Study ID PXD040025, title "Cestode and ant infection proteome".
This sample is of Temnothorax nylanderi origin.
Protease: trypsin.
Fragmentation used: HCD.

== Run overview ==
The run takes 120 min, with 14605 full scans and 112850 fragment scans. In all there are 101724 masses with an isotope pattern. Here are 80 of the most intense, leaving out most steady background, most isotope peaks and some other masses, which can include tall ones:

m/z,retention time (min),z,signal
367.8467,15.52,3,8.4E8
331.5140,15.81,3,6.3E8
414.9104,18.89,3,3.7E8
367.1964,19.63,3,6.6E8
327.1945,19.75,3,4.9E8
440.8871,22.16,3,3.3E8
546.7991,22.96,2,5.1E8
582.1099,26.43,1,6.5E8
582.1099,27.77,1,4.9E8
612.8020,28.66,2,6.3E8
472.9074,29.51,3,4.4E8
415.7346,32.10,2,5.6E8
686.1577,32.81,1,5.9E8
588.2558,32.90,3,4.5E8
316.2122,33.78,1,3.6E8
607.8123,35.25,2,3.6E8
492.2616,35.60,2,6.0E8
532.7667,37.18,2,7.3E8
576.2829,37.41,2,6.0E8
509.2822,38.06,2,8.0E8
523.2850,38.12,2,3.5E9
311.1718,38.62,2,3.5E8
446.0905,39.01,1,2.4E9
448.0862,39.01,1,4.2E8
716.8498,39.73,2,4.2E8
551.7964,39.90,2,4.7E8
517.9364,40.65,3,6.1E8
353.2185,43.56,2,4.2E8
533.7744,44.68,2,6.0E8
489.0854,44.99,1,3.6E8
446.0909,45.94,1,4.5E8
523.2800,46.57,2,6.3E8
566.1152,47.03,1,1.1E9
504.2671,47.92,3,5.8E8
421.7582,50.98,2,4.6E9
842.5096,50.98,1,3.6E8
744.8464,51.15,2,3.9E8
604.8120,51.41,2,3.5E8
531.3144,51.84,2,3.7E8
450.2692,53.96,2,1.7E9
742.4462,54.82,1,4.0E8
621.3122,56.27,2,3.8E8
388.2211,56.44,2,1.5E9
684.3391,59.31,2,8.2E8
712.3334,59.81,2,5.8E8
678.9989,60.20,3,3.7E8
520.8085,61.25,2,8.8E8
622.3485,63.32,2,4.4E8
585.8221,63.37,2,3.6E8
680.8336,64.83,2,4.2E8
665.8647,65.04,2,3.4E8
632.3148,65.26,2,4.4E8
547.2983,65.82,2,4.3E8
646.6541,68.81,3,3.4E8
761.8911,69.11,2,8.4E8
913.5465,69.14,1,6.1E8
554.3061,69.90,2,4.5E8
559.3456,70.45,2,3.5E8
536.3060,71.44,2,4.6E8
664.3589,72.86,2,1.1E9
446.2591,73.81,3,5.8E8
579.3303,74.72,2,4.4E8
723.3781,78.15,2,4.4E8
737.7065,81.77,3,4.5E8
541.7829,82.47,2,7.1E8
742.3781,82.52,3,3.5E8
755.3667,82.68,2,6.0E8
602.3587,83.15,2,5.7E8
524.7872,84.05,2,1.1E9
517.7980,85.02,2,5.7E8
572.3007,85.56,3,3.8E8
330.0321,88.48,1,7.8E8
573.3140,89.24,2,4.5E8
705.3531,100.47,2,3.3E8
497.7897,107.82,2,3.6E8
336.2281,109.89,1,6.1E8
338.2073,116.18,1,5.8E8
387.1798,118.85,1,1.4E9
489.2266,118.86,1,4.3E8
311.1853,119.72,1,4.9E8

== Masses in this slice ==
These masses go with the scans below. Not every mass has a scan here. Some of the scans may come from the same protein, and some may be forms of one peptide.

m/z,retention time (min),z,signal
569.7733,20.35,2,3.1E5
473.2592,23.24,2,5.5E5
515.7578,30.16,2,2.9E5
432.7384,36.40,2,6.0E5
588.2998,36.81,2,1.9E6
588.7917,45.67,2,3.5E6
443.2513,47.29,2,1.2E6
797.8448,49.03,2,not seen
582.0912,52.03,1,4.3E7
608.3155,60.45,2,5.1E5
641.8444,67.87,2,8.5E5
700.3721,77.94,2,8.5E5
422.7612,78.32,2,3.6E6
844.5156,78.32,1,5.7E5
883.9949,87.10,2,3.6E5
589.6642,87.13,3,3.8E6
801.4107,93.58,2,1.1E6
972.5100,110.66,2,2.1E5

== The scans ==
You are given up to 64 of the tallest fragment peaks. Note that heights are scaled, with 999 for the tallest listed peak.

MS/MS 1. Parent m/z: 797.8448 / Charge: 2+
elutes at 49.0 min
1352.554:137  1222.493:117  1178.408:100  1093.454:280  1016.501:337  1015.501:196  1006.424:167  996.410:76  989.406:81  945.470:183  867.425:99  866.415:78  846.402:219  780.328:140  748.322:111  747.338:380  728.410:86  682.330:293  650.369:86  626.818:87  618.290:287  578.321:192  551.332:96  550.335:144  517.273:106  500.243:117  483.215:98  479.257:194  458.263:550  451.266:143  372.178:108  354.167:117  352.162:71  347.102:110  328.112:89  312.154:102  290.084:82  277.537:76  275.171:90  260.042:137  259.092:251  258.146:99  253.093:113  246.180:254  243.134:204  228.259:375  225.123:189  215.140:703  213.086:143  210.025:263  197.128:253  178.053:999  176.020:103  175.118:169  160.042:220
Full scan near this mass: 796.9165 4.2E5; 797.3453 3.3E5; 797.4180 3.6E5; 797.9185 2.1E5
Shortlist:
1. ELEESC[+57.0215]VEC[+57.0215]PDVK selected as M+1: 0.99
Source protein: Phosphotriesterase-related protein (LOC112462953, A0A6J1QV83, Temnothorax curvispinosus)
Fragment assignments: 215.14 [a2]; 458.26 [y4]; 747.34 [y6]; 618.29 [y5]; 1093.45 [y9]; 246.18 [y2]; 846.40 [y7]; 243.13 [b2]; 225.12 [b2-H2O]; 1006.42 [y8]; 1222.49 [y10]; 354.17 [b3-H2O]; 372.18 [b3]; 312.15 [internal-PDV]; 483.22 [b4-H2O]; 989.41 [y8-NH3]

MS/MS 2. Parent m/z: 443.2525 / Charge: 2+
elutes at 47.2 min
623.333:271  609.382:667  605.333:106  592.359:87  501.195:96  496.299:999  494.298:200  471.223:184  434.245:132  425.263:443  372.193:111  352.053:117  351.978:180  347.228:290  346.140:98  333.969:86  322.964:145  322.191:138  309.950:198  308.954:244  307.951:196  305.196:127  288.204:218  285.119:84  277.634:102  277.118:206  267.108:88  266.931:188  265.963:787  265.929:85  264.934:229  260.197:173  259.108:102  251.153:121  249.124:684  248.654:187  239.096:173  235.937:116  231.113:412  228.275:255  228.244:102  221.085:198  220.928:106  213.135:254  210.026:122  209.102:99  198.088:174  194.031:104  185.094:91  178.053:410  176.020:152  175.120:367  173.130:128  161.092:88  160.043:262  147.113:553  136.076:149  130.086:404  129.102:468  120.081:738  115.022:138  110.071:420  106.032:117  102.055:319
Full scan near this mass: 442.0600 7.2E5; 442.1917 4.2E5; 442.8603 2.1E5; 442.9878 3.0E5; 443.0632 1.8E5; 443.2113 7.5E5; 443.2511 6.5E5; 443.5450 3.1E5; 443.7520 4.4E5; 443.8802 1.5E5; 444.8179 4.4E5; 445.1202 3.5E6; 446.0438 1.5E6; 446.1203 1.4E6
Shortlist:
1. EFLAHIR: 0.99
Source protein: ATP synthase subunit alpha, mitochondrial (DBV15_06872, A0A4S2KCD8, Temnothorax longispinosus)
Fragment assignments: 496.30 [y4]; 120.08 [immonium F]; 249.12 [a2]; 609.38 [y5]; 425.26 [y3]; 110.07 [immonium H]; 175.12 [y1]; 102.06 [a1]; 288.20 [y2]; 277.12 [b2]; 248.65 [y4++]; 322.19 [internal-LAH]; 434.25 [parent-H2O++]; 305.20 [y5++]; 372.19 [b3-H2O]; 259.11 [b2-H2O]; 592.36 [y5-NH3]

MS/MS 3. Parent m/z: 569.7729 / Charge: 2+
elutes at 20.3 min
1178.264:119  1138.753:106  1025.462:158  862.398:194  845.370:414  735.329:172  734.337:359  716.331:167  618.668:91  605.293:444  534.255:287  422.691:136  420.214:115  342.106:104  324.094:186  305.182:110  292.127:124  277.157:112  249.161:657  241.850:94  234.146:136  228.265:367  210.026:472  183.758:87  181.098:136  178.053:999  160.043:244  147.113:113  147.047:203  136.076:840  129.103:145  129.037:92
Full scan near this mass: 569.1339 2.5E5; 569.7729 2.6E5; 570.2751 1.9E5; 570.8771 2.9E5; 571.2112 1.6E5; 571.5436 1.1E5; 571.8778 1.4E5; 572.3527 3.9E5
Shortlist:
1. IYQEAGGDASK: 0.99
Source protein: Phosphotriesterase-related protein (LOC112462953, A0A6J1QV83, Temnothorax curvispinosus)
Fragment assignments: 136.08 [immonium Y]; 249.16 [a2]; 605.29 [b5]; 845.37 [y9-NH3]; 734.34 [y8]; 534.26 [b4]; 862.40 [y9]; 716.33 [y8-H2O]; 1025.46 [y10]; 129.10 [y1-H2O]; 422.69 [y9-H2O++]; 234.15 [y2]; 420.21 [y4]; 147.11 [y1]; 277.16 [b2]; 305.18 [y3]

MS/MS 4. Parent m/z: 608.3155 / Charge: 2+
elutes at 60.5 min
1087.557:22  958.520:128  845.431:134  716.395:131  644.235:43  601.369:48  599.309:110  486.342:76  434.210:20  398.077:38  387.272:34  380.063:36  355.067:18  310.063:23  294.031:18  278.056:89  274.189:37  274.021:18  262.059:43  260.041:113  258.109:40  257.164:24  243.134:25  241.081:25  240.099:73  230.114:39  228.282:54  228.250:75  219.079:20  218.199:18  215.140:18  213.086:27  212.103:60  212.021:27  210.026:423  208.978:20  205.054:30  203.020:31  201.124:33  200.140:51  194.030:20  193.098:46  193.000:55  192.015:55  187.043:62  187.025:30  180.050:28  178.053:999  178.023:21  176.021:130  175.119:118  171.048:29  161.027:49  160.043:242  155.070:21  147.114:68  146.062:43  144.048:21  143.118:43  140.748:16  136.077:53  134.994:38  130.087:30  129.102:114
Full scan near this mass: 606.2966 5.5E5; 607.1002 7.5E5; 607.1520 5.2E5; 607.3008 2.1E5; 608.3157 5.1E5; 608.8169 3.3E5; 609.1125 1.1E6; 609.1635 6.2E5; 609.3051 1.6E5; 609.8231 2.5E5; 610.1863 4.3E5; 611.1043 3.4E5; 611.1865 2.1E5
Shortlist:
1. QELEDDVIVR: 0.99
Source protein: ATP synthase subunit alpha, mitochondrial (DBV15_06872, A0A4S2KCD8, Temnothorax longispinosus)
Fragment assignments: 845.43 [y7]; 716.40 [y6]; 958.52 [y8]; 175.12 [y1]; 599.31 [parent-H2O++]; 486.34 [y4]; 240.10 [b2-H2O]; 601.37 [y5]; 258.11 [b2]; 230.11 [a2]; 274.19 [y2]; 387.27 [y3]; 241.08 [b2-NH3]; 257.16 [y2-NH3]; 1087.56 [y9]

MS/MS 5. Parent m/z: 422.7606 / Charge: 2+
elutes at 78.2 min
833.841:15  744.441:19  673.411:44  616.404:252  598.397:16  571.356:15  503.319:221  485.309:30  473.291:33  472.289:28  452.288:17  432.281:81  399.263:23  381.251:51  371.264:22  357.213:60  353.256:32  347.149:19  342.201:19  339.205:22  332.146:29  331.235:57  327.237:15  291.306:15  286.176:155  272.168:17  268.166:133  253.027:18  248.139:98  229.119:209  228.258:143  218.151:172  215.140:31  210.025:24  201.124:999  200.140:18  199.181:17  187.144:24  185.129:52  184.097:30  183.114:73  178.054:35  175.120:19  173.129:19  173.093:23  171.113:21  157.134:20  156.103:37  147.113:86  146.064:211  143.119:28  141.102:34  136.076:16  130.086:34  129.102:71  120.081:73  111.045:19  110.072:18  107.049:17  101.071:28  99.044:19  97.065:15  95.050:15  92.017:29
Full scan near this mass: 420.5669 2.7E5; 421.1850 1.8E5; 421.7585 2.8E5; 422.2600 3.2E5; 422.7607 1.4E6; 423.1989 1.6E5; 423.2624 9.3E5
Shortlist:
1. DLLATIAK: 0.99
Source protein: ATP synthase subunit alpha, mitochondrial (DBV15_06872, A0A4S2KCD8, Temnothorax longispinosus)
Fragment assignments: 201.12 [a2]; 616.40 [y6]; 503.32 [y5]; 229.12 [b2]; 218.15 [y2]; 286.18 [internal-LAT]; 268.17 [internal-LAT-H2O]; 147.11 [y1]; 432.28 [y4]; 129.10 [y1-H2O]; 357.21 [internal-ATIA]; 331.24 [y3]; 185.13 [internal-LA]; 130.09 [y1-NH3]; 215.14 [internal-TI]; 485.31 [y5-H2O]; 187.14 [internal-TI-CO]; 173.09 [internal-AT]; 399.26 [internal-LLAT]; 157.13 [internal-LA-CO]; 342.20 [b3]; 200.14 [y2-H2O]; 598.40 [y6-H2O]

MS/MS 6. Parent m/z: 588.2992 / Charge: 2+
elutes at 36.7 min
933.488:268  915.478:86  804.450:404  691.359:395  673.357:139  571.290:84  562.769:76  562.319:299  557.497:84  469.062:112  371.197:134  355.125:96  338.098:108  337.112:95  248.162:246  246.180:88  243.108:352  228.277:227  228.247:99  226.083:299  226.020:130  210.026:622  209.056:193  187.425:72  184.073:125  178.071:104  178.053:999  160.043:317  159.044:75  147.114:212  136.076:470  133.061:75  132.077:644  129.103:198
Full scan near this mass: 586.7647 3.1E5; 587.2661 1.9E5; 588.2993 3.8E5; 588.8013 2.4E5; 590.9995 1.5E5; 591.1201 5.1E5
Shortlist:
1. NQELESNLTK: 0.99
Source protein: Endoplasmic reticulum transmembrane protein (LOC112459247, A0A6J1Q9P8, Temnothorax curvispinosus)
Fragment assignments: 804.45 [y7]; 691.36 [y6]; 243.11 [b2]; 562.32 [y5]; 226.08 [b2-NH3]; 933.49 [y8]; 248.16 [y2]; 147.11 [y1]; 129.10 [y1-H2O]; 673.36 [y6-H2O]; 355.13 [b3-NH3]; 915.48 [y8-H2O]

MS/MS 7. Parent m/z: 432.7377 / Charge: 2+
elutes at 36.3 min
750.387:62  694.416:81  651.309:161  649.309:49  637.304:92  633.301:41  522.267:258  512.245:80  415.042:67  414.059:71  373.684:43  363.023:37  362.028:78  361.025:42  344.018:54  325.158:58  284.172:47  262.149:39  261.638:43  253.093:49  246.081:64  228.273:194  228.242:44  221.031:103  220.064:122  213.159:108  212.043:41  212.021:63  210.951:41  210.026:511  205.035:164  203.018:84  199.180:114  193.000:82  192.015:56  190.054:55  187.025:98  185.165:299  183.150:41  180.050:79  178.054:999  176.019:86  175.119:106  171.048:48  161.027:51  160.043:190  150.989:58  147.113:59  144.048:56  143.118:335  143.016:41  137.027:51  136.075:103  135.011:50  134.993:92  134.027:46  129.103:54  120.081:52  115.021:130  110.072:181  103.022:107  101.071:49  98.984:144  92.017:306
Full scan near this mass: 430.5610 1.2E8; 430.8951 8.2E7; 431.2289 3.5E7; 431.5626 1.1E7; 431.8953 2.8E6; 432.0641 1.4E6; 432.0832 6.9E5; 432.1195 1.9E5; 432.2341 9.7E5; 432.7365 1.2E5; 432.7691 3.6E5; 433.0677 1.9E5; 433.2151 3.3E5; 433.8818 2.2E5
Shortlist:
1. LVEPYSR selected as M+1: 0.75
2. other: 0.25
Source protein: ATP synthase subunit alpha, mitochondrial (DBV15_06872, A0A4S2KCD8, Temnothorax longispinosus), if the peptide is right
Fragment assignments: 185.17 [a2]; 522.27 [y4]; 651.31 [y5]; 213.16 [b2]; 175.12 [y1]; 136.08 [immonium Y]; 750.39 [y6]; 261.64 [y4++]; 633.30 [y5-H2O]; 262.15 [y2]

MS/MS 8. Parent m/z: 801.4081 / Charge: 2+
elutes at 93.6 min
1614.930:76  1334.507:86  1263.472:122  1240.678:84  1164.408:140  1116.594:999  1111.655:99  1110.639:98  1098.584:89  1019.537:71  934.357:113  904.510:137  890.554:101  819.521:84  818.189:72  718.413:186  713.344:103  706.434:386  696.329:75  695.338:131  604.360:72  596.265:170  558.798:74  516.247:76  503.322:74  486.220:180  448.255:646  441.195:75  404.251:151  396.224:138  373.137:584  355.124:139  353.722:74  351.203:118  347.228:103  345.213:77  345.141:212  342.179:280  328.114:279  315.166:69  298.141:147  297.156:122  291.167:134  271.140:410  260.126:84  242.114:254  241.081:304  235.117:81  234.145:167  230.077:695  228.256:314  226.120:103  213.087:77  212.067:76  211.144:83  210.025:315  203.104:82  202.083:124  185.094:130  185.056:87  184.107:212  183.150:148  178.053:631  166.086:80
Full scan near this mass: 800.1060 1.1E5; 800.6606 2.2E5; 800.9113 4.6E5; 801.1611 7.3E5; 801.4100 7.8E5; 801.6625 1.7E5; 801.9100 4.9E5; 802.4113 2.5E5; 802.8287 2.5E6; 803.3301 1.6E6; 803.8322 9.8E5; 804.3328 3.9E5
Shortlist:
1. [+42.0106]-TDNLPDSVNTVLGSK: 0.99
Source protein: Phosphotriesterase-related protein (LOC112462953, A0A6J1QV83, Temnothorax curvispinosus)
Fragment assignments: 1116.59 [y11]; 373.14 [b3]; 241.08 [b2-H2O]; 345.14 [a3]; 718.41 [y7]; 486.22 [b4]; 234.15 [y2]; 404.25 [y4]; 355.12 [b3-H2O]; 904.51 [y9]; 291.17 [y3]; 297.16 [internal-VNT-H2O]; 1098.58 [y11-H2O]; 503.32 [y5]; 558.80 [y11++]; 604.36 [y6]; 1019.54 [y10]; 315.17 [internal-VNT]

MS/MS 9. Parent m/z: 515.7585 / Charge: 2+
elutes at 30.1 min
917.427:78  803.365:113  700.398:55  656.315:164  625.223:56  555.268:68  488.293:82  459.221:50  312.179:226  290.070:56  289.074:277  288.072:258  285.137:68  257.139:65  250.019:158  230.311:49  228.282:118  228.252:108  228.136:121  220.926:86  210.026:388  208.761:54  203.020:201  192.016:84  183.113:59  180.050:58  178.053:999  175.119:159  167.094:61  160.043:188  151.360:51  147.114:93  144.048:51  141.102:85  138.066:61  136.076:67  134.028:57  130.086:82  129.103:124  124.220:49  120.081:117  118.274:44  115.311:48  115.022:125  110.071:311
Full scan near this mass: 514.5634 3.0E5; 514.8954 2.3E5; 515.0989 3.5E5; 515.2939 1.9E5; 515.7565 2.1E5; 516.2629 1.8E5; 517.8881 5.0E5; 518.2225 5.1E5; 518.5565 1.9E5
Shortlist:
1. LNFTQDHR: 0.99
Source protein: Uridine diphosphate glucose pyrophosphatase NUDT14 (LOC112459987, A0A6J1QEG8, Temnothorax curvispinosus)
Fragment assignments: 110.07 [immonium H]; 312.18 [y2]; 656.32 [y5]; 175.12 [y1]; 228.14 [b2]; 120.08 [immonium F]; 917.43 [y7]; 555.27 [y4]; 459.22 [y7++]

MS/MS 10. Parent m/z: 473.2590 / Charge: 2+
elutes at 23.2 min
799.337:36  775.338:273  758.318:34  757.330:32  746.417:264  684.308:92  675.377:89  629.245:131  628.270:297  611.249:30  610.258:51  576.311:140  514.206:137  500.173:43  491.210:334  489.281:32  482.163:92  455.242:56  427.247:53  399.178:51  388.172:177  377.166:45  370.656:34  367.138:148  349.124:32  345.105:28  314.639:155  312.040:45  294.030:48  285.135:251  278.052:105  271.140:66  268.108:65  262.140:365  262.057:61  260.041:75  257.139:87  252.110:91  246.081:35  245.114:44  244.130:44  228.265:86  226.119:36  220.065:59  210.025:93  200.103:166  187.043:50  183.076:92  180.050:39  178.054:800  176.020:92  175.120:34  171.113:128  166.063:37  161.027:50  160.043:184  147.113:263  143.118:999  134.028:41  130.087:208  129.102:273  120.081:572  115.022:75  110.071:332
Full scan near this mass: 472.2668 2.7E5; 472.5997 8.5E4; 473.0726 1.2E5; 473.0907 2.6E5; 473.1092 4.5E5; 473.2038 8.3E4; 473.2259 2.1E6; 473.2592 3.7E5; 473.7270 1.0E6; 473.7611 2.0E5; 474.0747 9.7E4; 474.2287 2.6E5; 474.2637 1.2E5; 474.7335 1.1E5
Shortlist:
1. AQAVSVTNR: 0.80
2. other: 0.20
Source protein: ATP synthase subunit alpha, mitochondrial (DBV15_06872, A0A4S2KCD8, Temnothorax longispinosus), if the peptide is right
Fragment assignments: 746.42 [y7]; 200.10 [b2]; 576.31 [y5]; 183.08 [b2-NH3]; 675.38 [y6]; 271.14 [b3]; 175.12 [y1]; 489.28 [y4]
Looks chimeric with: GIFHNDDK, charge 2, m/z 473.23; its peaks: 147.11 [y1]; 171.11 [b2]; 262.14 [y2]; 377.17 [y3]; 455.24 [b4]; 491.21 [y4]; 628.27 [y5]; 684.31 [b6]; 775.34 [y6]; 799.34 [b7]

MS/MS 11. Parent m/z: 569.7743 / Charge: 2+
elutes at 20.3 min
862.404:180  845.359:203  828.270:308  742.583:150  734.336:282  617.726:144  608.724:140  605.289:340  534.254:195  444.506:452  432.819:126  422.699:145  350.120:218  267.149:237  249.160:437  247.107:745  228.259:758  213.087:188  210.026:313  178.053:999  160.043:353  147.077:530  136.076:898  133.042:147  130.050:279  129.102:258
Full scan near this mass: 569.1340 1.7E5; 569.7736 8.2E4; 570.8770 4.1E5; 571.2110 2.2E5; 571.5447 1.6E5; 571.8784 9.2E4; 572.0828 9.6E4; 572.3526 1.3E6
Same precursor as scan 3 and at about the same time. Shared peaks include that scan's b4, b5, y8 and y9.
Shortlist:
1. IYQEAGGDASK: 0.90
Source protein: Phosphotriesterase-related protein (LOC112462953, A0A6J1QV83, Temnothorax curvispinosus)
Fragment assignments: 136.08 [immonium Y]; 249.16 [a2]; 605.29 [b5]; 734.34 [y8]; 129.10 [y1-H2O]; 845.36 [y9-NH3]; 534.25 [b4]; 862.40 [y9]; 422.70 [y9-H2O++]

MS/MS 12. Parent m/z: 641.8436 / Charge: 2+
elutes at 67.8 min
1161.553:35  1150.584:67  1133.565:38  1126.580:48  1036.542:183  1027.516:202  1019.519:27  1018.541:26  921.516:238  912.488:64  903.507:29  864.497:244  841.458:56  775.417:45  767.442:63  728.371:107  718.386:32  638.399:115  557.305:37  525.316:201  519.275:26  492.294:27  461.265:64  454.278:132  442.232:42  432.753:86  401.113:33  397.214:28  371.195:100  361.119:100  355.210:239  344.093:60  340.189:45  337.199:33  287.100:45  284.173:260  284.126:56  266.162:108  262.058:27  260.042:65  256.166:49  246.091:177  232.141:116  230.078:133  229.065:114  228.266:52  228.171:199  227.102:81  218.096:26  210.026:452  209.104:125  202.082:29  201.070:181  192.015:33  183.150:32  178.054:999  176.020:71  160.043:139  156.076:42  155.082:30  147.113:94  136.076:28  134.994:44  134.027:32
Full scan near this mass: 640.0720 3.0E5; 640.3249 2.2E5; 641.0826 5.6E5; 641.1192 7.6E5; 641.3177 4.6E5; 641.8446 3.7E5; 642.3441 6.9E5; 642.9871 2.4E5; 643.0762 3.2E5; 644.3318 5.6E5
Shortlist:
1. [+57.0215]-VVDALGNPIDGR: 0.85
2. other: 0.15
Source protein: ATP synthase subunit alpha, mitochondrial (DBV15_06872, A0A4S2KCD8, Temnothorax longispinosus)
Fragment assignments: 1027.52 [y10]; 228.17 [a2]; 232.14 [y2]; 728.37 [y7]; 371.20 [b3]; 912.49 [y9]; 841.46 [y8]; 256.17 [b2]; 1126.58 [y11]; 442.23 [b4]; 557.31 [y5]

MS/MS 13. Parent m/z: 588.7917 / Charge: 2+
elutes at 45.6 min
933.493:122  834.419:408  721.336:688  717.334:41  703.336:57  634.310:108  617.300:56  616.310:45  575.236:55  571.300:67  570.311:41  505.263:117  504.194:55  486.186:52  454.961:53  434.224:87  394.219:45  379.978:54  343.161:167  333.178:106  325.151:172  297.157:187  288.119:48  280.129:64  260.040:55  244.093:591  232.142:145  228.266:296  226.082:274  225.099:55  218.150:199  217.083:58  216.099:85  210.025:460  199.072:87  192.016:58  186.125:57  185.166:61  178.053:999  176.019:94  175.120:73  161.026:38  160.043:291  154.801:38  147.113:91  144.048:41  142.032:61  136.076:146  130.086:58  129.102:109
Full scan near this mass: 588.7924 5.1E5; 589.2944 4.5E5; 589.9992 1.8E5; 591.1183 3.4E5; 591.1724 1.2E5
Shortlist:
1. ENVISEATDAK: 0.99
Source protein: ATP synthase subunit alpha, mitochondrial (DBV15_06872, A0A4S2KCD8, Temnothorax longispinosus)
Fragment assignments: 721.34 [y7]; 244.09 [b2]; 834.42 [y8]; 226.08 [b2-H2O]; 218.15 [y2]; 325.15 [b3-H2O]; 343.16 [b3]; 933.49 [y9]; 505.26 [y5]; 129.10 [y1-H2O]; 634.31 [y6]; 333.18 [y3]; 147.11 [y1]; 199.07 [internal-SE-H2O]; 434.22 [y4]; 216.10 [a2]; 217.08 [internal-SE]; 130.09 [y1-NH3]; 703.34 [y7-H2O]; 288.12 [internal-SEA]

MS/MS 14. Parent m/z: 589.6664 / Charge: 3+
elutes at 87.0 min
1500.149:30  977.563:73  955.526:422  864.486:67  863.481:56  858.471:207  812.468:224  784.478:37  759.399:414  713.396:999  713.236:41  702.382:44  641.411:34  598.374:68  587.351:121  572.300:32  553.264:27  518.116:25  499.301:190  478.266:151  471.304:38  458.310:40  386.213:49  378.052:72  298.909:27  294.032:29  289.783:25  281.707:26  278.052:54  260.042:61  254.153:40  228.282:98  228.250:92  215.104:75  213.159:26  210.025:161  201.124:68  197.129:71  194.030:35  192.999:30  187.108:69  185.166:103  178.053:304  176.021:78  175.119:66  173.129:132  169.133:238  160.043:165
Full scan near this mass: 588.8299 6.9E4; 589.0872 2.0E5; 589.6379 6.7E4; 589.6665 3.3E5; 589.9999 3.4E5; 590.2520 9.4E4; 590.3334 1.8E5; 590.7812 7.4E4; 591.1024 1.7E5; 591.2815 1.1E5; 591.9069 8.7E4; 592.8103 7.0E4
Shortlist:
1. RTGAIVDVPVGDQ[+0.9840]LLGR: 0.99
Source protein: ATP synthase subunit alpha, mitochondrial (DBV15_06872, A0A4S2KCD8, Temnothorax longispinosus)
Fragment assignments: 713.40 [b7]; 955.53 [y9]; 759.40 [y7]; 169.13 [internal-VP-CO]; 812.47 [b8]; 858.47 [y8]; 499.30 [b5]; 478.27 [y9++]; 587.35 [y5]; 185.17 [internal-IV-CO]; 215.10 [internal-VD]; 197.13 [internal-VP]; 187.11 [internal-VD-CO]; 598.37 [b6]; 175.12 [y1]; 386.21 [b4]; 702.38 [y6]; 254.15 [internal-PVG]; 458.31 [y4]; 471.30 [a5]; 213.16 [internal-IV]

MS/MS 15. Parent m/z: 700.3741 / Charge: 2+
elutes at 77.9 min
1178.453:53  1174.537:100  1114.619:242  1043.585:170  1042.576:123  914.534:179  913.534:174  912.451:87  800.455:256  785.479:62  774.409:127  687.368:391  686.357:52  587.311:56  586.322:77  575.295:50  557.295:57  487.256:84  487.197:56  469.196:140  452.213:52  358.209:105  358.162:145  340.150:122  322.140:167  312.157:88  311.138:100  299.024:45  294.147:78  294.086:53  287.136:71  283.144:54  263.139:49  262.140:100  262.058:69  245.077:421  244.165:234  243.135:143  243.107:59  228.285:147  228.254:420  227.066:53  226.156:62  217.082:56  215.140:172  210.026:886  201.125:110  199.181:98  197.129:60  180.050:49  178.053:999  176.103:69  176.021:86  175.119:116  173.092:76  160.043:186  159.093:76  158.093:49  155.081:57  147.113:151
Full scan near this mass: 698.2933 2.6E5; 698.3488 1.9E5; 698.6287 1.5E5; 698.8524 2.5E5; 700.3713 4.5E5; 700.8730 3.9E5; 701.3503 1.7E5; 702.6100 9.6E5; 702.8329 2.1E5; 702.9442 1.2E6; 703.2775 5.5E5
Shortlist:
1. EDIELITVENPK: 0.99
Source protein: Phosphotriesterase-related protein (LOC112462953, A0A6J1QV83, Temnothorax curvispinosus)
Fragment assignments: 245.08 [b2]; 687.37 [y6]; 800.46 [y7]; 244.17 [y2]; 914.53 [y8 isotope]; 913.53 [y8]; 147.11 [y1]; 358.16 [b3]; 469.20 [b4-H2O]; 1042.58 [y9]; 340.15 [b3-H2O]; 358.21 [y3]; 487.26 [y4]; 586.32 [y5]; 226.16 [y2-H2O]; 217.08 [a2]; 487.20 [b4]; 227.07 [b2-H2O]

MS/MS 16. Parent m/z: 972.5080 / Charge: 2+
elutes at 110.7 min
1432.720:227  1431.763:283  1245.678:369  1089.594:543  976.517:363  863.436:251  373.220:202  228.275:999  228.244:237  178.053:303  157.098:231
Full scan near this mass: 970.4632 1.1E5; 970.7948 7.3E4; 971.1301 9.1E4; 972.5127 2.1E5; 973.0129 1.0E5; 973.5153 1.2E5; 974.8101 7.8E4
Shortlist:
1. GVLDQGEGVLIVFEDTPR: 0.90
Source protein: ATP synthase subunit alpha, mitochondrial (DBV15_06872, A0A4S2KCD8, Temnothorax longispinosus)
Fragment assignments: 1089.59 [y9]; 1245.68 [y11]; 976.52 [y8]; 1431.76 [y13]; 863.44 [y7]; 157.10 [b2]; 373.22 [y3]

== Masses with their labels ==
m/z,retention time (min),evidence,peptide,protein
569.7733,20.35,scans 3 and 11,IYQEAGGDASK,Phosphotriesterase-related protein (A0A6J1QV83)
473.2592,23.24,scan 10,AQAVSVTNR (uncertain),"ATP synthase subunit alpha, mitochondrial (A0A4S2KCD8), if the peptide is right"
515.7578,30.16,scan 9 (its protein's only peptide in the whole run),LNFTQDHR,Uridine diphosphate glucose pyrophosphatase NUDT14 (A0A6J1QEG8) (rests on one peptide)
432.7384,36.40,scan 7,LVEPYSR selected as M+1 (uncertain),"ATP synthase subunit alpha, mitochondrial (A0A4S2KCD8), if the peptide is right"
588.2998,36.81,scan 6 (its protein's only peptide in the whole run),NQELESNLTK,Endoplasmic reticulum transmembrane protein (A0A6J1Q9P8) (rests on one peptide)
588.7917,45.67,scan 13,ENVISEATDAK,"ATP synthase subunit alpha, mitochondrial (A0A4S2KCD8)"
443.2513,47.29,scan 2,EFLAHIR,"ATP synthase subunit alpha, mitochondrial (A0A4S2KCD8)"
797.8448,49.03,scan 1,ELEESC[+57.0215]VEC[+57.0215]PDVK selected as M+1,Phosphotriesterase-related protein (A0A6J1QV83)
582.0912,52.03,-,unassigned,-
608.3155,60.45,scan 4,QELEDDVIVR,"ATP synthase subunit alpha, mitochondrial (A0A4S2KCD8)"
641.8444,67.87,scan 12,[+57.0215]-VVDALGNPIDGR,"ATP synthase subunit alpha, mitochondrial (A0A4S2KCD8)"
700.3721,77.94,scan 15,EDIELITVENPK,Phosphotriesterase-related protein (A0A6J1QV83)
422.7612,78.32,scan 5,DLLATIAK,"ATP synthase subunit alpha, mitochondrial (A0A4S2KCD8)"
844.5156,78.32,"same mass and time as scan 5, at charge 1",DLLATIAK,"ATP synthase subunit alpha, mitochondrial (A0A4S2KCD8)"
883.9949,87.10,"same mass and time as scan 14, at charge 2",RTGAIVDVPVGDQ[+0.9840]LLGR,"ATP synthase subunit alpha, mitochondrial (A0A4S2KCD8)"
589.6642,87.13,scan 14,RTGAIVDVPVGDQ[+0.9840]LLGR,"ATP synthase subunit alpha, mitochondrial (A0A4S2KCD8)"
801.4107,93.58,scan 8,[+42.0106]-TDNLPDSVNTVLGSK,Phosphotriesterase-related protein (A0A6J1QV83)
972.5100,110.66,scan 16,GVLDQGEGVLIVFEDTPR,"ATP synthase subunit alpha, mitochondrial (A0A4S2KCD8)"

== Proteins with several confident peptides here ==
- Scans 1, 3, 8, 11 and 15: 4 peptides of Phosphotriesterase-related protein (LOC112462953, A0A6J1QV83, Temnothorax curvispinosus). These scans cover residues 2-16, 155-167, 219-229 and 337-348 of its 354 residues.
- Scans 2, 4, 5, 12, 13, 14 and 16: 7 peptides of ATP synthase subunit alpha, mitochondrial (DBV15_06872, A0A4S2KCD8, Temnothorax longispinosus). These scans cover residues 142-170, 519-525, 530-548, 2283-2292 and 2348-2365 of its 2394 residues. Scans 7 and 10 may belong here too.